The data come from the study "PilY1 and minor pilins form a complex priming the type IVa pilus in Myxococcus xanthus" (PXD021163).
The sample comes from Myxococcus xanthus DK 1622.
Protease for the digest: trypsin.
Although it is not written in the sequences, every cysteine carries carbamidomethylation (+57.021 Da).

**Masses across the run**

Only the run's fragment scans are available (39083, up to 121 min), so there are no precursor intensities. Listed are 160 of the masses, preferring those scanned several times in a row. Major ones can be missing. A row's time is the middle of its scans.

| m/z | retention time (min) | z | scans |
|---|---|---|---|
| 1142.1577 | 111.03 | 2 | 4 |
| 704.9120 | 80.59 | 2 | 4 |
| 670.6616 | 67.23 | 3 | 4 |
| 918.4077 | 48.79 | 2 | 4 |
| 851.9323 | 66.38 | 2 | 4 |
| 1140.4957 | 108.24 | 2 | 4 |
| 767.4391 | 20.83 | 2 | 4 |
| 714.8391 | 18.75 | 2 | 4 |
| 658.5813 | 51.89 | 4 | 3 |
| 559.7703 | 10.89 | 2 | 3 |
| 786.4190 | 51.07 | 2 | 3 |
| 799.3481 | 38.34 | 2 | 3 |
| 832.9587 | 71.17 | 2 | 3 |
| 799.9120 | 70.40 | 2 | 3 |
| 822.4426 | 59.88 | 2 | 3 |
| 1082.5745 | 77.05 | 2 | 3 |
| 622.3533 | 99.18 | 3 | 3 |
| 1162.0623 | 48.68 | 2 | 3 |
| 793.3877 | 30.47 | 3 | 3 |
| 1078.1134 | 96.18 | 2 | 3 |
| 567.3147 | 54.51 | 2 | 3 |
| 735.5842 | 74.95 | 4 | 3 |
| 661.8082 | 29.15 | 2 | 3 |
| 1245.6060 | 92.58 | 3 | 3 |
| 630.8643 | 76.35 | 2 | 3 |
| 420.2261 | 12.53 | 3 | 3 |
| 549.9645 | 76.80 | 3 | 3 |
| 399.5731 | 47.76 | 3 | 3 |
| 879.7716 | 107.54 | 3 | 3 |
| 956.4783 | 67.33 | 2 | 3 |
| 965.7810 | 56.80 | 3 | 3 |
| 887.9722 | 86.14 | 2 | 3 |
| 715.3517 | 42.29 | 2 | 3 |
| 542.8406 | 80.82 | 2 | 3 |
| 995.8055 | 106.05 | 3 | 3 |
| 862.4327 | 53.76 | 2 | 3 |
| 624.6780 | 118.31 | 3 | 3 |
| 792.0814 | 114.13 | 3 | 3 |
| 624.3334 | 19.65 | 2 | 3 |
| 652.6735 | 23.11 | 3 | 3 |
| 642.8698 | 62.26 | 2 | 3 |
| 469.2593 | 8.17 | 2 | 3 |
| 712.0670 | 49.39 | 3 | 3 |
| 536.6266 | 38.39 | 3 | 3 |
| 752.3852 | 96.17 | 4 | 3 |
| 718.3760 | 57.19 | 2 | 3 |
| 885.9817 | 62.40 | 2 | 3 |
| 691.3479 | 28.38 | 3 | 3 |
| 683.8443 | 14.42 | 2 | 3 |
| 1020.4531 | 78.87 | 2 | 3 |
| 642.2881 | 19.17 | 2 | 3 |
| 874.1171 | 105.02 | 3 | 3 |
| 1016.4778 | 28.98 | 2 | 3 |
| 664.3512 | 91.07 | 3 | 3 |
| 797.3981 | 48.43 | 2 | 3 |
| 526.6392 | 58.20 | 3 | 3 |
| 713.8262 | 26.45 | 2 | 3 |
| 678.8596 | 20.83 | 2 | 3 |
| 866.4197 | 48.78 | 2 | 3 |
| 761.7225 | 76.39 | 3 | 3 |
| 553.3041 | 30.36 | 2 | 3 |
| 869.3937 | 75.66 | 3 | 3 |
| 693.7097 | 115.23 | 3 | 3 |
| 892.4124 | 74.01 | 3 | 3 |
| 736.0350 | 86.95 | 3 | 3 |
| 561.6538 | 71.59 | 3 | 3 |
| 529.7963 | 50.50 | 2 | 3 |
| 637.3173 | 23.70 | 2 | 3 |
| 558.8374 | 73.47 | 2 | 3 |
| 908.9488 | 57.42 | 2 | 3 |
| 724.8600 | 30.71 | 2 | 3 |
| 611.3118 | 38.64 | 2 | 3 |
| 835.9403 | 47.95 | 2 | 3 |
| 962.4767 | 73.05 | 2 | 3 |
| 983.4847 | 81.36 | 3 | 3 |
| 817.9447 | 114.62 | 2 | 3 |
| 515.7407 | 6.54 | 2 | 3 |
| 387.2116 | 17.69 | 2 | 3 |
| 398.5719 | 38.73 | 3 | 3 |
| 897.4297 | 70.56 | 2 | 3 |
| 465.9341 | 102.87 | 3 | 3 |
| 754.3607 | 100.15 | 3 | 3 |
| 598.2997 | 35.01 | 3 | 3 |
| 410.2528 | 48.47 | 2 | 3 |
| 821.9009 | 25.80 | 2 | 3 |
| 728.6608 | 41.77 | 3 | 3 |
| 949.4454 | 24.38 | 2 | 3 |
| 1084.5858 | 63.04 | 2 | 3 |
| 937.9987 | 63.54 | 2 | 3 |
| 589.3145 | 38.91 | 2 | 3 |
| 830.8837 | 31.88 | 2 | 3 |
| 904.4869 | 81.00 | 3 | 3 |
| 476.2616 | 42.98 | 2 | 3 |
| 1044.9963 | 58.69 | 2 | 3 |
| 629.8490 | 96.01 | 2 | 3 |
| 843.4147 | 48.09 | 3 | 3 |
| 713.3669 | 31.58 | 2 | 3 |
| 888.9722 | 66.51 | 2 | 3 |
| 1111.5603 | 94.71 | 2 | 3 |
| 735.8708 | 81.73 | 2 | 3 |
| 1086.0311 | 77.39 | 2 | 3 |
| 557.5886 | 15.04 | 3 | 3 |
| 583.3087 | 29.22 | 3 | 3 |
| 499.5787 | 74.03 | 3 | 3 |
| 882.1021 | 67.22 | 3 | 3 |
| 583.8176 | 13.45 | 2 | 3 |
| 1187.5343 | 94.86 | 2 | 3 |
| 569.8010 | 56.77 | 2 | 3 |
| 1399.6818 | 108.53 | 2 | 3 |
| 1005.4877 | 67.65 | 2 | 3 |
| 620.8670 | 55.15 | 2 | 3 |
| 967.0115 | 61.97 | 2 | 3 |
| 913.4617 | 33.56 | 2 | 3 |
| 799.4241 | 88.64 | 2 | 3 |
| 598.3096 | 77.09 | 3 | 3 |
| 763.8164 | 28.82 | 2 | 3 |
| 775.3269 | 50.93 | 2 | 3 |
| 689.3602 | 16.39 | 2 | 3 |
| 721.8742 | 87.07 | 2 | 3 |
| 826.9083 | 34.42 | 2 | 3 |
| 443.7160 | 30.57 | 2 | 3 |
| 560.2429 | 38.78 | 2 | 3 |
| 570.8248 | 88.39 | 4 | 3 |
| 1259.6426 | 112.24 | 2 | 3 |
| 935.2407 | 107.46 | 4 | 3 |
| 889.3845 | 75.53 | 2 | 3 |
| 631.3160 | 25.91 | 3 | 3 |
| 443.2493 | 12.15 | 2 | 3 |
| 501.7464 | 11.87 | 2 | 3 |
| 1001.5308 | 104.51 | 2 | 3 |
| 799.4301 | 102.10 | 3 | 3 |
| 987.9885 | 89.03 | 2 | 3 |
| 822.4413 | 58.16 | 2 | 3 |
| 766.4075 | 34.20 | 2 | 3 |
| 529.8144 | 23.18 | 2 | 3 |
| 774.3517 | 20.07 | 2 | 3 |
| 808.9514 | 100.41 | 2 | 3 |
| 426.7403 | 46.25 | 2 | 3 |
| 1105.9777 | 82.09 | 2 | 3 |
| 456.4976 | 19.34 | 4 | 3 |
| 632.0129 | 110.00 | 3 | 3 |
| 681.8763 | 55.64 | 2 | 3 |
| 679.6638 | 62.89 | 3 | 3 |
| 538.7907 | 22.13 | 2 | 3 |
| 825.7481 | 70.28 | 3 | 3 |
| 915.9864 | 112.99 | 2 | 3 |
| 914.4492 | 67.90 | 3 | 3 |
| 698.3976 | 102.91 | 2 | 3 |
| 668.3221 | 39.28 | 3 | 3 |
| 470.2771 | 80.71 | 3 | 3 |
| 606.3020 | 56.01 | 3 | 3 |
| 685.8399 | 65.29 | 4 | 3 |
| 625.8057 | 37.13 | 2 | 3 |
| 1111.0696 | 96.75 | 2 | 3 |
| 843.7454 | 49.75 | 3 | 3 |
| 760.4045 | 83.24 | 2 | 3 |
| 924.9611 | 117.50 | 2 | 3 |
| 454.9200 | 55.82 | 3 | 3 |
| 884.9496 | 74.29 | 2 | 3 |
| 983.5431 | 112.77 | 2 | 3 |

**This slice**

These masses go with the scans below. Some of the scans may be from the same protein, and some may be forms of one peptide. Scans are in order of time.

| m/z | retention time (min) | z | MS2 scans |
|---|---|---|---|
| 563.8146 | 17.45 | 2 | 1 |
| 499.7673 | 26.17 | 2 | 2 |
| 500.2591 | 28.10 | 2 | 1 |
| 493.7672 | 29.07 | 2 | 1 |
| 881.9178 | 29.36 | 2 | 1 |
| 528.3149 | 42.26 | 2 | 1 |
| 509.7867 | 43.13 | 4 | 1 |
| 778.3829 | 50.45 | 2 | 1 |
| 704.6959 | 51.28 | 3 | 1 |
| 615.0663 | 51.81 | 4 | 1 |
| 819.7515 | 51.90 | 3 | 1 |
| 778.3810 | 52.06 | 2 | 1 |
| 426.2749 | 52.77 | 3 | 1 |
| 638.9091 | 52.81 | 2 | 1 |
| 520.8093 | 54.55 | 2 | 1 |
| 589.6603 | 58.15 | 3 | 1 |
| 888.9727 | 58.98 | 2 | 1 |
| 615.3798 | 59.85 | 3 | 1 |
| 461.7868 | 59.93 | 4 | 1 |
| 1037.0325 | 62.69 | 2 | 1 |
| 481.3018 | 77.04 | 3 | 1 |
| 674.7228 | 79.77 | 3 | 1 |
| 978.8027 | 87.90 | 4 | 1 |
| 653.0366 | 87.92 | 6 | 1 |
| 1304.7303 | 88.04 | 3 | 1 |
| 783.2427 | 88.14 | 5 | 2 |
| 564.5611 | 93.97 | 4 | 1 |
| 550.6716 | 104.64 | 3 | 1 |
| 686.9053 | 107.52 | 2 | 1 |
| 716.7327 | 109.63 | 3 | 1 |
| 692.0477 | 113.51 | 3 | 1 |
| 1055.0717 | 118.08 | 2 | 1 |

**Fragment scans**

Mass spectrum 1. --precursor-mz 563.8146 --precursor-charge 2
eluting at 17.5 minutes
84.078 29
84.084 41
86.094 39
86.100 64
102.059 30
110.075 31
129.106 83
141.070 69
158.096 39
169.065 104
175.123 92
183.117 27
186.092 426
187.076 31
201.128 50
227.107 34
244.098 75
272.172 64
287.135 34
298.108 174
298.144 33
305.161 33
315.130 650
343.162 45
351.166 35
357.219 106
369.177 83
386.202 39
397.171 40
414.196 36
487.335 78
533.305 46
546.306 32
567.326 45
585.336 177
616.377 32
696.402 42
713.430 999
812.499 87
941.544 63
Annotated peaks: 487.335 [y4+] | 616.377 [y5+] | 713.430 [y6+] | 357.219 [y6++] | 812.499 [y7+] | 941.544 [y8+] | 315.130 [b3+] | 414.196 [b4+] | 696.402 [y6-NH3+] | 397.171 [b4-NH3+] | 287.135 [a3+] | 386.202 [a4+] | 343.162 [int NEV] | 567.326 [int PEAIR]
Match: ANEVPEAIRK
Match probability: 0.99
From: Small ribosomal subunit protein uS5 (rpsE, Q1D758)

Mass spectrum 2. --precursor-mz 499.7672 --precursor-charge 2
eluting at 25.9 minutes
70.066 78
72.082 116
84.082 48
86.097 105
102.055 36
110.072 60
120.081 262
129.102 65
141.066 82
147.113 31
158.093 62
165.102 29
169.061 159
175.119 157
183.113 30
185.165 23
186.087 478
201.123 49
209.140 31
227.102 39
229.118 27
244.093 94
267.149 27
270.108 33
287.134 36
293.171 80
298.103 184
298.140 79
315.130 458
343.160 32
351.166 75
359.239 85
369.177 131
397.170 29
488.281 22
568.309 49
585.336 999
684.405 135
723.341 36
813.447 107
Against scan 1, the neutral mass is about 128.09 Da lighter. The peaks in common include that scan's b3+. Moved by the same mass, divided by the ion's charge: scan 1's y4+ to 359.239 (y3+ here), y5+ to 488.281 (y4+ here), y6+ to 585.336 (y5+ here), y6++ to 293.171 (y5++ here), y7+ to 684.405 (y6+ here).
Annotated peaks: 175.119 [y1+] | 359.239 [y3+] | 488.281 [y4+] | 585.336 [y5+] | 293.171 [y5++] | 684.405 [y6+] | 813.447 [y7+] | 186.087 [b2+] | 315.130 [b3+] | 568.309 [y5-NH3+] | 169.061 [b2-NH3+] | 298.103 [b3-NH3+] | 397.170 [b4-NH3+] | 158.093 [a2+] | 287.134 [a3+] | 201.123 [int EV-CO] | 227.102 [int PE] | 229.118 [int EV] | 244.093 [int NE] | 298.140 [int PEA] | 343.160 [int NEV] | 70.066 [immonium P] | 72.082 [immonium V] | 86.097 [immonium L/I] | 102.055 [immonium E]
Match: ANEVPEAIR
Match probability: 0.99
From: Small ribosomal subunit protein uS5 (rpsE, Q1D758)

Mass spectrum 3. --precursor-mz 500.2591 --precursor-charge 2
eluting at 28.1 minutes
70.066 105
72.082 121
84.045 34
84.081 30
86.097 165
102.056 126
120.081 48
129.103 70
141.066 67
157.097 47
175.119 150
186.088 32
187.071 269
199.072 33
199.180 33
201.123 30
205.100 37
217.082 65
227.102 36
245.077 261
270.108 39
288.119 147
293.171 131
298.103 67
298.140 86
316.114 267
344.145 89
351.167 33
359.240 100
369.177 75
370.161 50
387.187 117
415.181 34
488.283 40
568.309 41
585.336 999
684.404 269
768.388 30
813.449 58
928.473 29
Against scan 2, the neutral mass is about 0.98 Da heavier. The peaks in common include scan 2's y1+, y3+, y4+, y5+, y5++, y6+ and y7+. Shifted by that mass: scan 2's b2+ to 187.071, b3+ to 316.114.
Annotated peaks: 175.119 [y1+] | 359.240 [y3+] | 488.283 [y4+] | 585.336 [y5+] | 293.171 [y5++] | 684.404 [y6+] | 813.449 [y7+] | 928.473 [y8+] | 187.071 [b2+] | 316.114 [b3+] | 415.181 [b4+] | 568.309 [y5-NH3+] | 298.103 [b3-H2O+] | 288.119 [a3+] | 387.187 [a4+] | 217.082 [int N(deam)E-CO] | 227.102 [int PE] | 245.077 [int N(deam)E] | 298.140 [int PEA] | 344.145 [int N(deam)EV] | 70.066 [immonium P] | 72.082 [immonium V] | 84.045 [immonium E-H2O] | 86.097 [immonium L/I] | 102.056 [immonium E]
Match: AN(deam)EVPEAIR
Match probability: 0.99
From: Small ribosomal subunit protein uS5 (rpsE, Q1D758)

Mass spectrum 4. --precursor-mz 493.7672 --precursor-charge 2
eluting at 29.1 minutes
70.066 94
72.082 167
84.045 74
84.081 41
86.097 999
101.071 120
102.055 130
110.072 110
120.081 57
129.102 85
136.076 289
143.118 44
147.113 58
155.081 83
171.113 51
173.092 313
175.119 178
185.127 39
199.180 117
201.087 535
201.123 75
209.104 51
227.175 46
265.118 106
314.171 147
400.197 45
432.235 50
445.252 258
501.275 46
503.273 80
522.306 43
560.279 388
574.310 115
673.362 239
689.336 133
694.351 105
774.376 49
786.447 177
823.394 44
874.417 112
Annotated peaks: 175.119 [y1+] | 445.252 [y5+] | 560.279 [y6+] | 673.362 [y7+] | 786.447 [y8+] | 201.087 [b2+] | 314.171 [b3+] | 173.092 [a2+] | 199.180 [int LL-CO] | 227.175 [int LL] | 84.045 [immonium E-H2O] | 86.097 [immonium L/I] | 102.055 [immonium E]
Match: AELLDGAAAR
Match probability: 0.99
From: Glycine oxidase ThiO (thiO, Q1D4L7)
Another precursor seems to contribute: LGQDAAAWR (2+, m/z 494.25): 171.113 [b2+] | 432.235 [y3+] | 503.273 [y4+] | 574.310 [y5+] | 689.336 [y6+] | 874.417 [y8+]

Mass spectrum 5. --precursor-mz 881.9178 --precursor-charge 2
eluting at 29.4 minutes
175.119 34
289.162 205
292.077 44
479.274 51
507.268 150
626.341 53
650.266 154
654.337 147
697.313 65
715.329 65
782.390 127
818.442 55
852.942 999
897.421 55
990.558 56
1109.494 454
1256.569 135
Annotated peaks: 175.119 [y1+] | 289.162 [y2+] | 782.390 [y6+] | 897.421 [y7+] | 1109.494 [y9+] | 1256.569 [y10+] | 697.313 [y11++] | 507.268 [b6+] | 654.337 [b7+] | 479.274 [a6+] | 626.341 [a7+]
Match: AVGAAHFPDDHQLDNR
Match probability: 0.90
From: Glycine oxidase ThiO (thiO, Q1D4L7)

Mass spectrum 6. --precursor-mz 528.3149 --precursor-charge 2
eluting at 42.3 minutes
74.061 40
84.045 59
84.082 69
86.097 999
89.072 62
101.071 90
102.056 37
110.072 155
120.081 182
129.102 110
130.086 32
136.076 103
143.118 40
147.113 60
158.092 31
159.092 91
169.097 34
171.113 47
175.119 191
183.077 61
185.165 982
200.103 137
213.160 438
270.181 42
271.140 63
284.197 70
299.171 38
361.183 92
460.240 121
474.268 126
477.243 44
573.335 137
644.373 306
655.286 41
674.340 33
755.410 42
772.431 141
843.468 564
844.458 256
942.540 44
Annotated peaks: 175.119 [y1+] | 361.183 [y3+] | 474.268 [y4+] | 573.335 [y5+] | 644.373 [y6+] | 772.431 [y7+] | 843.468 [y8+] | 942.540 [y9+] | 213.160 [b2+] | 284.197 [b3+] | 158.092 [y1-NH3+] | 755.410 [y7-NH3+] | 185.165 [a2+] | 143.118 [int VA-CO] | 171.113 [int VA] | 200.103 [int AQ] | 270.181 [int VLG] | 271.140 [int AQA] | 299.171 [int VAQ] | 84.045 [immonium E-H2O] | 86.097 [immonium L/I] | 101.071 [immonium Q] | 102.056 [immonium E]
Match: LVAQAVLGER
Match probability: 0.99
From: Glycine oxidase ThiO (thiO, Q1D4L7)

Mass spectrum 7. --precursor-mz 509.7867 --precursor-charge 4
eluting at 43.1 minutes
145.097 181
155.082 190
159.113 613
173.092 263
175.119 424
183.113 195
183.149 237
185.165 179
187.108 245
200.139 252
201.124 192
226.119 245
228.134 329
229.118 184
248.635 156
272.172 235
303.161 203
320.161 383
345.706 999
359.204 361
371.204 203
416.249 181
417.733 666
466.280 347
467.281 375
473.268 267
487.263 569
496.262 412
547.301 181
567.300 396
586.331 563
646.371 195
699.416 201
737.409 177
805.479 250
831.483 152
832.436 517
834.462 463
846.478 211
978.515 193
Annotated peaks: 175.119 [y1+] | 272.172 [y2+] | 359.204 [y3+] | 496.262 [y4+] | 248.635 [y4++] | 567.300 [y5+] | 737.409 [y7+] | 834.462 [y8+] | 417.733 [y8++] | 978.515 [y10+] | 371.204 [b3+] | 303.161 [b5++] | 831.483 [b7+] | 416.249 [b7++] | 473.268 [b8++] | 187.108 [a2+]
Match: VDRHPLLNLGSPGLAHSPR
Match probability: 0.99
From: TonB-dependent receptor (MXAN_6044, Q1CZJ4)
Another precursor seems to contribute: TAFLVGGTPR (2+, m/z 509.79): 173.092 [b2+] | 320.161 [b3+] | 487.263 [y5+] | 586.331 [y6+] | 699.416 [y7+] | 846.478 [y8+]

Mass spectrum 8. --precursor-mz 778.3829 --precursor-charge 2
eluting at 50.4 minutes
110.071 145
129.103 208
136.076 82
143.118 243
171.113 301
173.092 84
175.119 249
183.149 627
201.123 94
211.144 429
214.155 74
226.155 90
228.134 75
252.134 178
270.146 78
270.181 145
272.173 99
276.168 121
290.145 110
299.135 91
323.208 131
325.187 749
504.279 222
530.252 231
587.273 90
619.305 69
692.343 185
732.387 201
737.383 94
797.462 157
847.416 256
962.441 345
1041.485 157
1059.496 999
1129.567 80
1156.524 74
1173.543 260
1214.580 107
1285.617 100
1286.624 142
Annotated peaks: 175.119 [y1+] | 290.145 [y2+] | 504.279 [y4+] | 619.305 [y5+] | 732.387 [y6+] | 847.416 [y7+] | 962.441 [y8+] | 1059.496 [y9+] | 530.252 [y9++] | 1173.543 [y10+] | 587.273 [y10++] | 1286.624 [y11+] | 692.343 [y12++] | 173.092 [b2+] | 270.146 [b3+] | 1041.485 [y9-H2O+] | 252.134 [b3-H2O+] | 183.149 [int PI-CO] | 211.144 [int PI] | 228.134 [int IN] | 325.187 [int PIN]
Match: ATPINPN(deam)DLDLTDR
Match probability: 0.99
From: Small ribosomal subunit protein uS5 (rpsE, Q1D758)

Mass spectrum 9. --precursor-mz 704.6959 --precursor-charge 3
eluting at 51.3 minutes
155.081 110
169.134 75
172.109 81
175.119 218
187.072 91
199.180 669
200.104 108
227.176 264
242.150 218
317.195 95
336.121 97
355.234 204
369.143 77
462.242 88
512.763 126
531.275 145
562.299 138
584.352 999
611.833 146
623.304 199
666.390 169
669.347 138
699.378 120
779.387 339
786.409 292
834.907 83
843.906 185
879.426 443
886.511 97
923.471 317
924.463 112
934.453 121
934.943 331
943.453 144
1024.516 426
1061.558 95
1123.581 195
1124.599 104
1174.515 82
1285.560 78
Annotated peaks: 175.119 [y1+] | 317.195 [y3+] | 584.352 [y6+] | 699.378 [y7+] | 786.409 [y8+] | 923.471 [y9+] | 462.242 [y9++] | 1024.516 [y10+] | 512.763 [y10++] | 1123.581 [y11+] | 562.299 [y11++] | 611.833 [y12++] | 669.347 [y13++] | 779.387 [y15++] | 843.906 [y16++] | 879.426 [y17++] | 943.453 [y18++] | 227.176 [b2+] | 355.234 [b3+] | 834.907 [y16-H2O++] | 934.453 [y18-H2O++] | 934.943 [y18-NH3++] | 199.180 [a2+] | 172.109 [int QA-CO] | 187.072 [int EG] | 200.104 [int QA] | 242.150 [int LQ] | 336.121 [int GYD]
Match: ILQAEGYDVVTHSDPAVAAR
Match probability: 0.99
From: Response regulator (MXAN_4675, Q1D3D2)

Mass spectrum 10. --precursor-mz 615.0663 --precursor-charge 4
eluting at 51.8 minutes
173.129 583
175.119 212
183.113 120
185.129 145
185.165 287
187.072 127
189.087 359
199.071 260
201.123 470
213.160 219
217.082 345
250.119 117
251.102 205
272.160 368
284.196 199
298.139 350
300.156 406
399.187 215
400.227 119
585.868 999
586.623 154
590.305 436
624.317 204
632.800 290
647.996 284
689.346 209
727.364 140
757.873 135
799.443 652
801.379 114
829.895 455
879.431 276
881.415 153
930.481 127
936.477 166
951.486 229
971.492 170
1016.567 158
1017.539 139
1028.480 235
Annotated peaks: 175.119 [y1+] | 590.305 [y5+] | 727.364 [y6+] | 632.800 [y12++] | 689.346 [y13++] | 757.873 [y14++] | 801.379 [y15++] | 829.895 [y16++] | 879.431 [y17++] | 586.623 [y17+++] | 624.317 [y18+++] | 971.492 [y19++] | 647.996 [y19+++] | 217.082 [b2+] | 799.443 [b8+] | 199.071 [b2-H2O+] | 298.139 [b3-H2O+] | 399.187 [b4-H2O+] | 189.087 [a2+] | 173.129 [int TV-CO] | 183.113 [int TV-H2O] | 185.129 [int AL] | 185.165 [int LV-CO] | 201.123 [int TV] | 213.160 [int LV] | 272.160 [int TVA] | 284.196 [int VAL]
Match: DTVTVALVGSHLGGAHSQHPFGNR
Match probability: 0.99
From: TonB-dependent receptor (MXAN_6044, Q1CZJ4)

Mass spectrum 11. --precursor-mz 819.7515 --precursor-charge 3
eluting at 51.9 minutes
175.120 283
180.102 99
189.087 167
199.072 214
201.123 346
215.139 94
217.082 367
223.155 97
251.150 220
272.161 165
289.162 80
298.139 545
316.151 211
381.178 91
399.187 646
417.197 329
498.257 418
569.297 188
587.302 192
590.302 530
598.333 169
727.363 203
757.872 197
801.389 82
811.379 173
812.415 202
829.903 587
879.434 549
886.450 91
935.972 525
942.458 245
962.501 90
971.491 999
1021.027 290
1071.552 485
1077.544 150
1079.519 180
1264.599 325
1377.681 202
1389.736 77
Same neutral mass as scan 10, at another charge and at about the same time. Shared peaks include that scan's y1+, y5+, y6+, y14++, y15++, y16++, y17++ and y19++.
Annotated peaks: 175.120 [y1+] | 289.162 [y2+] | 590.302 [y5+] | 727.363 [y6+] | 942.458 [y8+] | 1079.519 [y9+] | 1264.599 [y12+] | 1377.681 [y13+] | 757.872 [y14++] | 801.389 [y15++] | 829.903 [y16++] | 879.434 [y17++] | 935.972 [y18++] | 971.491 [y19++] | 1021.027 [y20++] | 1071.552 [y21++] | 217.082 [b2+] | 316.151 [b3+] | 417.197 [b4+] | 587.302 [b6+] | 962.501 [y19-H2O++] | 199.072 [b2-H2O+] | 298.139 [b3-H2O+] | 399.187 [b4-H2O+] | 498.257 [b5-H2O+] | 569.297 [b6-H2O+] | 189.087 [a2+] | 201.123 [int TV] | 223.155 [int HL-CO] | 251.150 [int HL] | 272.161 [int TVA]
Match: DTVTVALVGSHLGGAHSQHPFGNR
Match probability: 0.99
From: TonB-dependent receptor (MXAN_6044, Q1CZJ4)

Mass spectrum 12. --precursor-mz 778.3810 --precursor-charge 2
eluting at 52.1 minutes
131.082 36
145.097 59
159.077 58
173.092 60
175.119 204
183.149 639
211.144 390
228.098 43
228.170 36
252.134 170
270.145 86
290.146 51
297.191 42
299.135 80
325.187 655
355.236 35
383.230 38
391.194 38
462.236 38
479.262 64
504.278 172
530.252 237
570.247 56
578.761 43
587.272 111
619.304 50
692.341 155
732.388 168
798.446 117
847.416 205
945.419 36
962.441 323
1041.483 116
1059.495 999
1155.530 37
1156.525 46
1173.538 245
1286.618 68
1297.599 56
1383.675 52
Same precursor as scan 8, but 2 min later. Shared peaks include that scan's y7+, y8+, y9+, y9++, y10+, y10++, y11+ and y12++.
Annotated peaks: 175.119 [y1+] | 290.146 [y2+] | 391.194 [y3+] | 504.278 [y4+] | 619.304 [y5+] | 732.388 [y6+] | 847.416 [y7+] | 962.441 [y8+] | 1059.495 [y9+] | 530.252 [y9++] | 1173.538 [y10+] | 587.272 [y10++] | 1286.618 [y11+] | 1383.675 [y12+] | 692.341 [y12++] | 173.092 [b2+] | 270.145 [b3+] | 383.230 [b4+] | 945.419 [y8-NH3+] | 1041.483 [y9-H2O+] | 1155.530 [y10-H2O+] | 578.761 [y10-NH3++] | 252.134 [b3-H2O+] | 479.262 [b5-H2O+] | 145.097 [a2+] | 355.236 [a4+] | 183.149 [int PI-CO] | 211.144 [int PI] | 325.187 [int PIN] | 1156.525 [y10-H2O+ iso1]
Match: ATPINPN(deam)DLDLTDR
Match probability: 0.99
From: Small ribosomal subunit protein uS5 (rpsE, Q1D758)

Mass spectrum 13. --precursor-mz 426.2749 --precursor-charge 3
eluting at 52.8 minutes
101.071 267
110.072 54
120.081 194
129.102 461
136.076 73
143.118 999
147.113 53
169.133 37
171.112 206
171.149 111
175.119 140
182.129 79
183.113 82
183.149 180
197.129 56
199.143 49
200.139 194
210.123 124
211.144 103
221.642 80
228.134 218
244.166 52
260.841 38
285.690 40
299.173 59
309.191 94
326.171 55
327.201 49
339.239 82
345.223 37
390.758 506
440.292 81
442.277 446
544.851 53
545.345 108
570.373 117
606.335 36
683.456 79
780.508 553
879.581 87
Annotated peaks: 175.119 [y1+] | 345.223 [y3+] | 442.277 [y4+] | 221.642 [y4++] | 570.373 [y5+] | 285.690 [y5++] | 683.456 [y6+] | 780.508 [y7+] | 390.758 [y7++] | 879.581 [y8+] | 440.292 [y8++] | 171.112 [b2+] | 299.173 [b3+] | 545.345 [y10-NH3++] | 143.118 [a2+] | 169.133 [int VP-CO] | 171.149 [int VV-CO] | 183.149 [int PL-CO] | 197.129 [int VP] | 199.143 [int VV] | 200.139 [int QV-CO] | 211.144 [int PL] | 228.134 [int QV] | 327.201 [int QVV] | 339.239 [int PLK] | 101.071 [immonium Q]
Match: GLQVVPLKPGLR
Match probability: 0.99
From: Discoidin domain-containing protein (MXAN_4911, Q1D2Q5)

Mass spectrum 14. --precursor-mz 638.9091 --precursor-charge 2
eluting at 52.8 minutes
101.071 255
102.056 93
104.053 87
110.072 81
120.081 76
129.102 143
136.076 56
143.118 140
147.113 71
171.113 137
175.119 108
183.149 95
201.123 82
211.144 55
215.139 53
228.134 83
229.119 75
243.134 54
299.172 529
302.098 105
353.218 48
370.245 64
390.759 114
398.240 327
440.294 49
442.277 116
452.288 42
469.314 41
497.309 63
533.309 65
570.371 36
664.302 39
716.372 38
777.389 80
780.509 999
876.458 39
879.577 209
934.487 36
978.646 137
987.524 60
The same neutral mass as scan 13, at another charge and at about the same time. Shared peaks include scan 13's b3+, y1+, y4+, y5+, y7+, y7++, y8+ and y8++.
Annotated peaks: 175.119 [y1+] | 442.277 [y4+] | 570.371 [y5+] | 780.509 [y7+] | 390.759 [y7++] | 879.577 [y8+] | 440.294 [y8++] | 978.646 [y9+] | 171.113 [b2+] | 299.172 [b3+] | 398.240 [b4+] | 497.309 [b5+] | 143.118 [a2+] | 370.245 [a4+] | 469.314 [a5+] | 183.149 [int PL-CO] | 211.144 [int PL] | 228.134 [int QV] | 101.071 [immonium Q]
Match: GLQVVPLKPGLR
Match probability: 0.99
From: Discoidin domain-containing protein (MXAN_4911, Q1D2Q5)

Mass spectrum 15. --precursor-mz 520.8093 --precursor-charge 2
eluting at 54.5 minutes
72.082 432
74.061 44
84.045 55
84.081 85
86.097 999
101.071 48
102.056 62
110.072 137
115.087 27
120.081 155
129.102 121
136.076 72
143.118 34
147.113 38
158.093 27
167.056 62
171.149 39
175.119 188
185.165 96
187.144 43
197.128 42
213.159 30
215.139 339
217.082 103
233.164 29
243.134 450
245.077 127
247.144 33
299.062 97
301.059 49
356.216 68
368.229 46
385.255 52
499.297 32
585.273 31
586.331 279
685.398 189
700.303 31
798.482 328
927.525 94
Annotated peaks: 175.119 [y1+] | 385.255 [y3+] | 499.297 [y4+] | 586.331 [y5+] | 685.398 [y6+] | 798.482 [y7+] | 927.525 [y8+] | 243.134 [b2+] | 356.216 [b3+] | 158.093 [y1-NH3+] | 368.229 [y3-NH3+] | 215.139 [a2+] | 185.165 [int LV-CO] | 213.159 [int LV] | 72.082 [immonium V] | 84.045 [immonium E-H2O] | 86.097 [immonium L/I] | 102.056 [immonium E]
Match: IELVSNPLR
Match probability: 0.99
From: TonB-dependent receptor (MXAN_6044, Q1CZJ4)

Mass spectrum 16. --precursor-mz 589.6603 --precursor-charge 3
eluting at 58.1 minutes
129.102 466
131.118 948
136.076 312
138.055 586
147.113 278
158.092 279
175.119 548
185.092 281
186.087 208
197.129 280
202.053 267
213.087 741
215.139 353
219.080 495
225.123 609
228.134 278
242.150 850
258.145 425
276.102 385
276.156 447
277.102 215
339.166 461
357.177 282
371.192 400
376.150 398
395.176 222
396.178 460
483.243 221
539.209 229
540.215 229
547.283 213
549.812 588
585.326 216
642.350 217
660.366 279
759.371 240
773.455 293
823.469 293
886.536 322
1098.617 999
Annotated peaks: 175.119 [y1+] | 642.350 [y10++] | 242.150 [b2+] | 371.192 [b3+] | 158.092 [y1-NH3+] | 225.123 [b2-NH3+]
Match: QIELSERTHELKQR
Match probability: 0.40
From: Outer membrane efflux protein (MXAN_6176, Q1CZ66), if the peptide is right

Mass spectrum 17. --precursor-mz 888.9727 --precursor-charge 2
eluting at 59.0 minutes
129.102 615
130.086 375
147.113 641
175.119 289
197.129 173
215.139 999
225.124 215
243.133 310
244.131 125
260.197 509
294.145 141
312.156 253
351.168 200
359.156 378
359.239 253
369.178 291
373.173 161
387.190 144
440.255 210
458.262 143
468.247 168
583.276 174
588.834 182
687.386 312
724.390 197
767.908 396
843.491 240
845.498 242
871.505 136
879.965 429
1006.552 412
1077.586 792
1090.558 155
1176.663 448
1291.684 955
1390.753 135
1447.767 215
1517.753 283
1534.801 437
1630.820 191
Annotated peaks: 147.113 [y1+] | 260.197 [y2+] | 687.386 [y6+] | 843.491 [y7+] | 1006.552 [y8+] | 1077.586 [y9+] | 1176.663 [y10+] | 588.834 [y10++] | 1291.684 [y11+] | 1390.753 [y12+] | 1447.767 [y13+] | 724.390 [y13++] | 1534.801 [y14+] | 767.908 [y14++] | 243.133 [b2+] | 387.190 [b4+] | 1090.558 [b10+] | 1517.753 [b14+] | 1630.820 [b15+] | 129.102 [y1-H2O+] | 130.086 [y1-NH3+] | 225.124 [b2-H2O+] | 312.156 [b3-H2O+] | 369.178 [b4-H2O+] | 468.247 [b5-H2O+] | 583.276 [b6-H2O+] | 215.139 [a2+] | 879.965 [precursor-H2O++] | 244.131 [int SGV] | 359.156 [int SGVD]
Match: ELSGVDVAYRPCGILK
Match probability: 0.99
From: Glycine oxidase ThiO (thiO, Q1D4L7)

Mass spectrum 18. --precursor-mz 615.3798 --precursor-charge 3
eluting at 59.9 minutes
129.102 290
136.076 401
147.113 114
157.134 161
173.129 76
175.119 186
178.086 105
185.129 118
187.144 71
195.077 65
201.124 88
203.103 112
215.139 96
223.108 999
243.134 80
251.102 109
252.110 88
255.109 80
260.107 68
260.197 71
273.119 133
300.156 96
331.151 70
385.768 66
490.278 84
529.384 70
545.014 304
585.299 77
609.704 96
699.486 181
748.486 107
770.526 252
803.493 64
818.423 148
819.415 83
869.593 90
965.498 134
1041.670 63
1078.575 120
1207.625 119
Annotated peaks: 175.119 [y1+] | 529.384 [y4+] | 699.486 [y6+] | 770.526 [y7+] | 385.768 [y7++] | 869.593 [y8+] | 1041.670 [y10+] | 748.486 [y14++] | 545.014 [y15+++] | 195.077 [b2-NH3+] | 331.151 [b3-H2O+] | 609.704 [precursor-NH3+++]
Match: NPHNVLKATVAGLKLLR
Match probability: 0.90
From: Small ribosomal subunit protein uS5 (rpsE, Q1D758)

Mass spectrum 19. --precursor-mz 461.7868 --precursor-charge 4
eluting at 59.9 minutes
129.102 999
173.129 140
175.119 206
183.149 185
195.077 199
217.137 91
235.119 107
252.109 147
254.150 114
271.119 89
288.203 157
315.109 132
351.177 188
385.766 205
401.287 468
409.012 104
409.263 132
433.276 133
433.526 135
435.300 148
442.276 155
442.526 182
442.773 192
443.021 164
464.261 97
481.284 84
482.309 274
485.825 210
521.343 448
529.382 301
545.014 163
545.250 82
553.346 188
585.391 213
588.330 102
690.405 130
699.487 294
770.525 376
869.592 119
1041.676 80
Same neutral mass as scan 18, in a different charge state and at about the same time. Shared peaks include that scan's y1+, y4+, y6+, y7+, y7++, y8+, y10+ and y15+++.
Annotated peaks: 175.119 [y1+] | 288.203 [y2+] | 401.287 [y3+] | 529.382 [y4+] | 699.487 [y6+] | 770.525 [y7+] | 385.766 [y7++] | 869.592 [y8+] | 435.300 [y8++] | 485.825 [y9++] | 1041.676 [y10+] | 521.343 [y10++] | 585.391 [y11++] | 545.014 [y15+++] | 409.012 [y15++++] | 433.276 [y16++++] | 195.077 [b2-NH3+] | 545.250 [b5-NH3+] | 235.119 [int PH] | 252.109 [int HN] | 351.177 [int HNV] | 464.261 [int HNVL] | 409.263 [y15++++ iso1] | 433.526 [y16++++ iso1]
Match: NPHNVLKATVAGLKLLR
Match probability: 0.99
From: Small ribosomal subunit protein uS5 (rpsE, Q1D758)

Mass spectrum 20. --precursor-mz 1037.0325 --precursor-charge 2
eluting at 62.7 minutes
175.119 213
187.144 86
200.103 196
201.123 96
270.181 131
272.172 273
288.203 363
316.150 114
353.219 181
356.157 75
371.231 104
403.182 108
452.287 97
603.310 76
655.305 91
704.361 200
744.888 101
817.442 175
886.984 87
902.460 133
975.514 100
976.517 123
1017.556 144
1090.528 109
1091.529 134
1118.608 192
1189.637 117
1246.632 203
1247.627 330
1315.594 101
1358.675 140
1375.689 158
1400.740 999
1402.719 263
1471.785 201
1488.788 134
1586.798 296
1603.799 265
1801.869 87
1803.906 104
Annotated peaks: 175.119 [y1+] | 288.203 [y2+] | 603.310 [y5+] | 704.361 [y6+] | 817.442 [y7+] | 1017.556 [y9+] | 1118.608 [y10+] | 1189.637 [y11+] | 1400.740 [y13+] | 1471.785 [y14+] | 1586.798 [y15+] | 200.103 [b2+] | 356.157 [b4-H2O+] | 655.305 [b7-H2O+] | 201.123 [int SL] | 316.150 [int SLD] | 403.182 [int SSLD]
Match: AQSSLDAPNATTVITAEDIR
Match probability: 0.99
From: TonB-dependent receptor (MXAN_6044, Q1CZJ4)

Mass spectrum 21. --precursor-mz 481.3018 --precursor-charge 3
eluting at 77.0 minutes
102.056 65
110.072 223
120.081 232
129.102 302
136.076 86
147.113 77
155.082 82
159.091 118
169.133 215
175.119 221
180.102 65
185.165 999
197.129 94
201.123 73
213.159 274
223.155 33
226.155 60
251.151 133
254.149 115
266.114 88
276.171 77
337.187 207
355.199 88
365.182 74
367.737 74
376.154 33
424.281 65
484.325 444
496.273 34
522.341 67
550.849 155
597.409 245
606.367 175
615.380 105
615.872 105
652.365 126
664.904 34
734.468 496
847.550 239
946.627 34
Annotated peaks: 175.119 [y1+] | 484.325 [y4+] | 597.409 [y5+] | 734.468 [y6+] | 367.737 [y6++] | 847.550 [y7+] | 424.281 [y7++] | 946.627 [y8+] | 522.341 [y9++] | 550.849 [y10++] | 615.380 [y11++] | 664.904 [y12++] | 213.159 [b2+] | 496.273 [b5+] | 606.367 [y11-H2O++] | 185.165 [a2+] | 155.082 [int GP] | 169.133 [int PV-CO] | 197.129 [int PV] | 223.155 [int LH-CO] | 251.151 [int LH] | 254.149 [int GPV] | 102.056 [immonium E] | 110.072 [immonium H]
Match: LVEGPVLHLPLVR
Match probability: 0.99
From: Lipoprotein (MXAN_6132, Q1CZA8)

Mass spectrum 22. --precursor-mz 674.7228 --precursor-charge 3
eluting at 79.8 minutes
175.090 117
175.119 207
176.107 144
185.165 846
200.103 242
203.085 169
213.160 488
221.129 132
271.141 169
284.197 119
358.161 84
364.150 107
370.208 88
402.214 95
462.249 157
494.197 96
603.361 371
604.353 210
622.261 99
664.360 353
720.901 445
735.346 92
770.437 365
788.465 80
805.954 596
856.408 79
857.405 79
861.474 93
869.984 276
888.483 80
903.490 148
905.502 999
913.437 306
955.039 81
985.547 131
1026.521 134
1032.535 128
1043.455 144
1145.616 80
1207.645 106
Relative to scan 6, the neutral mass is about 966.53 Da heavier. Shared peaks include that scan's b2+, b3+ and y1+.
Annotated peaks: 175.119 [y1+] | 603.361 [y5+] | 985.547 [y9+] | 664.360 [y12++] | 720.901 [y13++] | 770.437 [y14++] | 805.954 [y15++] | 869.984 [y16++] | 905.502 [y17++] | 955.039 [y18++] | 213.160 [b2+] | 284.197 [b3+] | 402.214 [y3-NH3+] | 861.474 [y16-NH3++] | 185.165 [a2+] | 200.103 [int AQ] | 271.141 [int AQA] | 370.208 [int VAQA]
Match: LVAQAVLGERPAVDLAPFR
Match probability: 0.99
From: Glycine oxidase ThiO (thiO, Q1D4L7)

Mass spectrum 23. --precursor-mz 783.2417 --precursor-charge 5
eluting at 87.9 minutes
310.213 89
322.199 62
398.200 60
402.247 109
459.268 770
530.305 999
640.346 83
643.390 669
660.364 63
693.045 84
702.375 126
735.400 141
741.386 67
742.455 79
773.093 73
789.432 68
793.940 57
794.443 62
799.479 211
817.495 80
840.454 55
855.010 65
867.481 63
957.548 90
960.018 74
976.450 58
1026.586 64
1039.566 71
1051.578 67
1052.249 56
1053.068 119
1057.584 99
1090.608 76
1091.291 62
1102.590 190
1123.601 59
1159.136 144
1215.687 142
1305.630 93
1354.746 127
Annotated peaks: 402.247 [y4+] | 459.268 [y5+] | 530.305 [y6+] | 643.390 [y7+] | 322.199 [y7++] | 742.455 [y8+] | 799.479 [y9+] | 957.548 [y11+] | 1354.746 [y15+] | 855.010 [y18++] | 310.213 [b3+] | 817.495 [b8+] | 793.940 [b15++] | 867.481 [b16++] | 960.018 [b19++] | 640.346 [b19+++] | 1053.068 [b20++] | 702.375 [b20+++] | 1102.590 [b21++] | 735.400 [b21+++] | 1159.136 [b22++] | 773.093 [b22+++] | 1215.687 [b23++] | 1057.584 [b31+++] | 1090.608 [b32+++] | 794.443 [b15++ iso1]
Match: VPLVGHTIPHEVLGHFGAGWVLLKPATQGTGVIAGGAVR
Match probability: 0.90
From: Small ribosomal subunit protein uS5 (rpsE, Q1D758)

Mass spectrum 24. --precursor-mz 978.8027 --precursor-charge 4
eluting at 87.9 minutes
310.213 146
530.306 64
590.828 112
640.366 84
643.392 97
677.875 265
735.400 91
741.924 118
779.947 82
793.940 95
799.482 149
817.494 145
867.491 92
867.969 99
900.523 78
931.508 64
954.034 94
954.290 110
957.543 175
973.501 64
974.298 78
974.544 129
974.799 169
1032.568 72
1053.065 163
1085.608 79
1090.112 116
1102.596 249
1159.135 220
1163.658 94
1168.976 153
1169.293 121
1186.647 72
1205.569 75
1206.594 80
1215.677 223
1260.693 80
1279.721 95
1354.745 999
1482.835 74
Same neutral mass as scan 23, at another charge and at about the same time. Shared peaks include that scan's b21+++, b22++, b23++, y6+, y7+, y9+, y11+ and y15+.
Annotated peaks: 530.306 [y6+] | 643.392 [y7+] | 799.482 [y9+] | 900.523 [y10+] | 957.543 [y11+] | 1085.608 [y12+] | 1186.647 [y13+] | 1354.745 [y15+] | 677.875 [y15++] | 1482.835 [y16+] | 741.924 [y16++] | 1090.112 [y23++] | 1163.658 [y24++] | 1260.693 [y26++] | 1032.568 [y31+++] | 954.034 [y38++++] | 310.213 [b3+] | 817.494 [b8+] | 590.828 [b11++] | 1279.721 [b12+] | 640.366 [b12++] | 793.940 [b15++] | 867.491 [b16++] | 931.508 [b18++] | 1053.065 [b20++] | 1102.596 [b21++] | 735.400 [b21+++] | 1159.135 [b22++] | 1215.677 [b23++] | 974.298 [precursor-H2O++++] | 974.544 [precursor-NH3++++] | 954.290 [y38++++ iso1] | 974.799 [precursor-NH3++++ iso1]
Match: VPLVGHTIPHEVLGHFGAGWVLLKPATQGTGVIAGGAVR
Match probability: 0.99
From: Small ribosomal subunit protein uS5 (rpsE, Q1D758)

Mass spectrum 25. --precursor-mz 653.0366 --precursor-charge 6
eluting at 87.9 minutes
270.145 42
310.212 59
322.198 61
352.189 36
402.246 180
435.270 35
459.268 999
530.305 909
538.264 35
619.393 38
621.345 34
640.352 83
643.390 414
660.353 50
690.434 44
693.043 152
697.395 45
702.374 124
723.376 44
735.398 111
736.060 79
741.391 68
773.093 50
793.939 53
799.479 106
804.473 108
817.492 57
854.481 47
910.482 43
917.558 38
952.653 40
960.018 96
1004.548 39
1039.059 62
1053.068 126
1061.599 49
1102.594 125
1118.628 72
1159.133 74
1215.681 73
Annotated peaks: 402.246 [y4+] | 459.268 [y5+] | 530.305 [y6+] | 643.390 [y7+] | 322.198 [y7++] | 799.479 [y9+] | 310.212 [b3+] | 817.492 [b8+] | 793.939 [b15++] | 621.345 [b18+++] | 960.018 [b19++] | 1053.068 [b20++] | 702.374 [b20+++] | 1102.594 [b21++] | 735.398 [b21+++] | 1159.133 [b22++] | 773.093 [b22+++] | 1215.681 [b23++] | 270.145 [int PAT]
Match: VPLVGHTIPHEVLGHFGAGWVLLKPATQGTGVIAGGAVR at M+1
Match probability: 0.90
From: Small ribosomal subunit protein uS5 (rpsE, Q1D758)

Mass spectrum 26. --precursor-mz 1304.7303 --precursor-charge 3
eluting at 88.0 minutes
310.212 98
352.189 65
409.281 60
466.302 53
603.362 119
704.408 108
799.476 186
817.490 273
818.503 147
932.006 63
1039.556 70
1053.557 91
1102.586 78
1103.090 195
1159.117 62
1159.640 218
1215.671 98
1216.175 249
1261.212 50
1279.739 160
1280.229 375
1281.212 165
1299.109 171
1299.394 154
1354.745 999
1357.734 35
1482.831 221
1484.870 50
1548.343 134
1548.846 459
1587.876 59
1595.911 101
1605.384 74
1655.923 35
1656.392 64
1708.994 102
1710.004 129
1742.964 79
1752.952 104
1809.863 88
The same neutral mass as scan 23, at another charge and at about the same time. Recurring here: that scan's b3+, b8+, b21++, b22++, b23++, y9+ and y15+.
Annotated peaks: 799.476 [y9+] | 1354.745 [y15+] | 1482.831 [y16+] | 1595.911 [y17+] | 1708.994 [y18+] | 1548.343 [y31++] | 310.212 [b3+] | 409.281 [b4+] | 466.302 [b5+] | 603.362 [b6+] | 704.408 [b7+] | 817.490 [b8+] | 1102.586 [b21++] | 1159.117 [b22++] | 1215.671 [b23++] | 1548.846 [b30-NH3++] | 1103.090 [b21++ iso1] | 1216.175 [b23++ iso1] | 1710.004 [y18+ iso1]
Match: VPLVGHTIPHEVLGHFGAGWVLLKPATQGTGVIAGGAVR
Match probability: 0.90
From: Small ribosomal subunit protein uS5 (rpsE, Q1D758)

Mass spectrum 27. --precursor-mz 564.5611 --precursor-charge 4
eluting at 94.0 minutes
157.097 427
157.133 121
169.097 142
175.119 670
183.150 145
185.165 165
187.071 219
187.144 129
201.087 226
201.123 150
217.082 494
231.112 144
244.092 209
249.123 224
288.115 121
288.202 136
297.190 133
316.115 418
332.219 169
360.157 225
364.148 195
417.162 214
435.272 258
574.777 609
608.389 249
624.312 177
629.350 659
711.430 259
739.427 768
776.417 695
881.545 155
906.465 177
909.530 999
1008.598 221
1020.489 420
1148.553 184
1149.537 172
Annotated peaks: 175.119 [y1+] | 288.202 [y2+] | 435.272 [y3+] | 629.350 [y5+] | 776.417 [y6+] | 1020.489 [y8+] | 1148.553 [y10+] | 574.777 [y10++] | 624.312 [y11++] | 608.389 [b6+] | 739.427 [b7+] | 909.530 [b9+] | 1008.598 [b10+] | 711.430 [a7+] | 157.097 [int GV] | 169.097 [int PA] | 187.071 [int AD] | 244.092 [int GAD] | 316.115 [int ADE]
Match: LGLRPAMLGVVGADEFGHFLR
Match probability: 0.99
From: Fructokinase (cscK, Q1D7T3)

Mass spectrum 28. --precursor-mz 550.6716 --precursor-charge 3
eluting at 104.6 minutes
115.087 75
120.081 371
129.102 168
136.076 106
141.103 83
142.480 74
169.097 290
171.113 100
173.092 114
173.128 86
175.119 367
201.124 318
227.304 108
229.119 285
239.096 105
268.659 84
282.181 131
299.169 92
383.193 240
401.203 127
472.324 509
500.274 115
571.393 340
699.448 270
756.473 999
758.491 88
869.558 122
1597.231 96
Annotated peaks: 175.119 [y1+] | 472.324 [y4+] | 571.393 [y5+] | 699.448 [y6+] | 756.473 [y7+] | 869.558 [y8+] | 229.119 [b2+] | 401.203 [b4+] | 500.274 [b5+] | 383.193 [b4-H2O+] | 201.124 [a2+] | 141.103 [int PA-CO] | 169.097 [int PA] | 171.113 [int AV] | 173.092 [int TA] | 282.181 [int PAL] | 299.169 [int LGQ]
Match: VETAVPALLGQVALLR
Match probability: 0.99
From: Ribosomal RNA small subunit methyltransferase E (MXAN_2027, Q1DAR7)

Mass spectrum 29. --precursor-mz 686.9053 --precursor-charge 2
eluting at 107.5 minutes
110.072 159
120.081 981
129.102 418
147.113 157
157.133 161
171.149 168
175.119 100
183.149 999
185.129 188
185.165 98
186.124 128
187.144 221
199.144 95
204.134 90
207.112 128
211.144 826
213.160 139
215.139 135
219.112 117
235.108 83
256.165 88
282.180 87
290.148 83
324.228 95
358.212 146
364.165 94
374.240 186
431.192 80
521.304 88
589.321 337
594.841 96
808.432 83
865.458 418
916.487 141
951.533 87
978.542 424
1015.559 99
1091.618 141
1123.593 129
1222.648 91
Annotated peaks: 147.113 [y1+] | 374.240 [y4+] | 521.304 [y5+] | 808.432 [y7+] | 865.458 [y8+] | 978.542 [y9+] | 1091.618 [y10+] | 594.841 [y11++] | 185.129 [b2+] | 282.180 [b3+] | 129.102 [y1-H2O+] | 157.133 [a2+] | 324.228 [int PLL] | 120.081 [immonium F]
Match: LAPLLGTWFGGLK
Match probability: 0.98
From: Discoidin domain-containing protein (MXAN_4911, Q1D2Q5)

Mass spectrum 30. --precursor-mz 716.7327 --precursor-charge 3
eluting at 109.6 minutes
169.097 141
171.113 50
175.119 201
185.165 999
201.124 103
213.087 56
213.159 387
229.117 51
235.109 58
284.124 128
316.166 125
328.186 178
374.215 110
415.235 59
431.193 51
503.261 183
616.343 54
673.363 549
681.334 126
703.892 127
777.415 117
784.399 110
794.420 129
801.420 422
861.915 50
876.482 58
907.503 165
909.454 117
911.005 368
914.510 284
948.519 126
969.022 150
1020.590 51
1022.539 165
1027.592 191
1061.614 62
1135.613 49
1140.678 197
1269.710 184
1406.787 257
Annotated peaks: 175.119 [y1+] | 374.215 [y3+] | 503.261 [y4+] | 616.343 [y5+] | 673.363 [y6+] | 801.420 [y7+] | 914.510 [y8+] | 1027.592 [y9+] | 1140.678 [y10+] | 1269.710 [y11+] | 1406.787 [y12+] | 703.892 [y12++] | 911.005 [y16++] | 213.159 [b2+] | 328.186 [b3+] | 784.399 [y7-NH3+] | 185.165 [a2+] | 169.097 [int PA] | 171.113 [int GL] | 201.124 [int LD-CO] | 213.087 [int DP] | 229.117 [int LD] | 284.124 [int DPA] | 316.166 [int PAF] | 415.235 [int PAFV] | 431.193 [int DPAF] | 681.334 [int PAFVHE]
Match: VLDPAFVHELLIQGLEQAR
Match probability: 0.99
From: Ribosomal RNA small subunit methyltransferase E (MXAN_2027, Q1DAR7)

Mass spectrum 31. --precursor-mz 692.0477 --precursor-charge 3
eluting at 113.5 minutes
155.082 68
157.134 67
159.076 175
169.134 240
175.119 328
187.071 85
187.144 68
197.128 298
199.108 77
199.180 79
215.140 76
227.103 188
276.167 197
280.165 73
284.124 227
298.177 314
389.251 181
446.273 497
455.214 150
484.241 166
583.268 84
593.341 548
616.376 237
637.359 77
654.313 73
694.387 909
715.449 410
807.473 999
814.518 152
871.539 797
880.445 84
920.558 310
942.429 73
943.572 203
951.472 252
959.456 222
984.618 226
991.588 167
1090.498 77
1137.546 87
Annotated peaks: 175.119 [y1+] | 276.167 [y2+] | 389.251 [y3+] | 616.376 [y5+] | 715.449 [y6+] | 814.518 [y7+] | 871.539 [y8+] | 984.618 [y9+] | 155.082 [b2+] | 959.456 [b11+] | 1090.498 [b12+] | 942.429 [b11-NH3+]
Match: GPGSALYGANAMLGVVNIITR
Match probability: 0.90
From: TonB-dependent receptor (MXAN_6044, Q1CZJ4)

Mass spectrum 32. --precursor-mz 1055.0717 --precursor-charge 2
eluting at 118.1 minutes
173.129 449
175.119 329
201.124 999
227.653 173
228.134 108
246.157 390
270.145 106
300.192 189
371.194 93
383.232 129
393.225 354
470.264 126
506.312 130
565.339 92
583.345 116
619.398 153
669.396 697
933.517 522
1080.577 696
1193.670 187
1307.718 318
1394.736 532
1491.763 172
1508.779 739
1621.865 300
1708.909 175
Annotated peaks: 175.119 [y1+] | 246.157 [y2+] | 393.225 [y3+] | 506.312 [y4+] | 619.398 [y5+] | 933.517 [y8+] | 1080.577 [y9+] | 1193.670 [y10+] | 1307.718 [y11+] | 1394.736 [y12+] | 1508.779 [y13+] | 1621.865 [y14+] | 1708.909 [y15+] | 201.124 [b2+] | 300.192 [b3+] | 1491.763 [y13-NH3+] | 383.232 [b4-H2O+] | 470.264 [b5-H2O+] | 583.345 [b6-H2O+] | 173.129 [a2+] | 228.134 [int LN]
Match: SLVTSLNSNLFNAELLFAR
Match probability: 0.99
From: TonB-dependent receptor (MXAN_6044, Q1CZJ4)

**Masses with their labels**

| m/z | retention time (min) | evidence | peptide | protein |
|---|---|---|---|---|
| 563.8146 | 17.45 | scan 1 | ANEVPEAIRK | rpsE |
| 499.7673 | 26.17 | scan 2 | ANEVPEAIR | rpsE |
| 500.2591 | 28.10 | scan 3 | AN(deam)EVPEAIR | rpsE |
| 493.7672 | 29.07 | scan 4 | AELLDGAAAR | thiO |
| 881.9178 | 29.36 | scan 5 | AVGAAHFPDDHQLDNR | thiO |
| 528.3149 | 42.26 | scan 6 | LVAQAVLGER | thiO |
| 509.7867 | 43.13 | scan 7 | VDRHPLLNLGSPGLAHSPR | TonB-dependent receptor (Q1CZJ4) |
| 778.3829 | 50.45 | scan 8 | ATPINPN(deam)DLDLTDR | rpsE |
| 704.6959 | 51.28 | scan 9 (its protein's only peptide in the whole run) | ILQAEGYDVVTHSDPAVAAR | Response regulator (Q1D3D2) (rests on one peptide) |
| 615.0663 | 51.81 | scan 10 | DTVTVALVGSHLGGAHSQHPFGNR | TonB-dependent receptor (Q1CZJ4) |
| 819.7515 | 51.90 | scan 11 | DTVTVALVGSHLGGAHSQHPFGNR | TonB-dependent receptor (Q1CZJ4) |
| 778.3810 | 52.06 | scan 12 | ATPINPN(deam)DLDLTDR | rpsE |
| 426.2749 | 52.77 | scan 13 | GLQVVPLKPGLR | Discoidin domain-containing protein (Q1D2Q5) |
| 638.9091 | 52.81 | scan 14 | GLQVVPLKPGLR | Discoidin domain-containing protein (Q1D2Q5) |
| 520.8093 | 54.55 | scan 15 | IELVSNPLR | TonB-dependent receptor (Q1CZJ4) |
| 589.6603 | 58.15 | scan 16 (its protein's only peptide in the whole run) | QIELSERTHELKQR (only a guess) | Outer membrane efflux protein (Q1CZ66), if the peptide is right (rests on one peptide) |
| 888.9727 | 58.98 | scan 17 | ELSGVDVAYRPCGILK | thiO |
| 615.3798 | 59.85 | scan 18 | NPHNVLKATVAGLKLLR | rpsE |
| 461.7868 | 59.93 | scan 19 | NPHNVLKATVAGLKLLR | rpsE |
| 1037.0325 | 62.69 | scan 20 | AQSSLDAPNATTVITAEDIR | TonB-dependent receptor (Q1CZJ4) |
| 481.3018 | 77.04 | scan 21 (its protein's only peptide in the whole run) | LVEGPVLHLPLVR | Lipoprotein (Q1CZA8) (rests on one peptide) |
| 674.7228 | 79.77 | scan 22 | LVAQAVLGERPAVDLAPFR | thiO |
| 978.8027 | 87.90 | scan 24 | VPLVGHTIPHEVLGHFGAGWVLLKPATQGTGVIAGGAVR | rpsE |
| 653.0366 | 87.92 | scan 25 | VPLVGHTIPHEVLGHFGAGWVLLKPATQGTGVIAGGAVR at M+1 | rpsE |
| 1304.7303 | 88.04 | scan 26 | VPLVGHTIPHEVLGHFGAGWVLLKPATQGTGVIAGGAVR | rpsE |
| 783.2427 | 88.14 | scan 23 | VPLVGHTIPHEVLGHFGAGWVLLKPATQGTGVIAGGAVR | rpsE |
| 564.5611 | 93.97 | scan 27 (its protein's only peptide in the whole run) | LGLRPAMLGVVGADEFGHFLR | cscK (rests on one peptide) |
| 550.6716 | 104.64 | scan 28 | VETAVPALLGQVALLR | Ribosomal RNA small subunit methyltransferase E (Q1DAR7) |
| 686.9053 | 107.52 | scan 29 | LAPLLGTWFGGLK | Discoidin domain-containing protein (Q1D2Q5) |
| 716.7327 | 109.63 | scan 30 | VLDPAFVHELLIQGLEQAR | Ribosomal RNA small subunit methyltransferase E (Q1DAR7) |
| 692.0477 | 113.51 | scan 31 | GPGSALYGANAMLGVVNIITR | TonB-dependent receptor (Q1CZJ4) |
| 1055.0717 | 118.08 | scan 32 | SLVTSLNSNLFNAELLFAR | TonB-dependent receptor (Q1CZJ4) |

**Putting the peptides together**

- Scans 1, 2, 3, 8, 12, 18, 19, 23, 24, 25 and 26: 5 peptides of Small ribosomal subunit protein uS5 (rpsE, Q1D758). These scans cover residues 2-15, 54-63, 75-113 and 133-149 of its 173 residues.
- Scans 4, 5, 6, 17 and 22: 5 peptides of Glycine oxidase ThiO (thiO, Q1D4L7). These scans cover residues 81-96, 121-130, 140-155 and 344-362 of its 372 residues.
- Scans 7, 10, 11, 15, 20, 31 and 32: 6 peptides of TonB-dependent receptor (MXAN_6044, Q1CZJ4). These scans cover residues 46-65, 144-164, 316-334, 392-410, 622-630 and 646-669 of its 682 residues.
- Scans 13, 14 and 29: 2 peptides of Discoidin domain-containing protein (MXAN_4911, Q1D2Q5). These scans cover residues 134-145 and 195-207 of its 295 residues.
- Scans 28 and 30: 2 peptides of Ribosomal RNA small subunit methyltransferase E (MXAN_2027, Q1DAR7). These scans cover residues 121-139 and 227-242 of its 254 residues.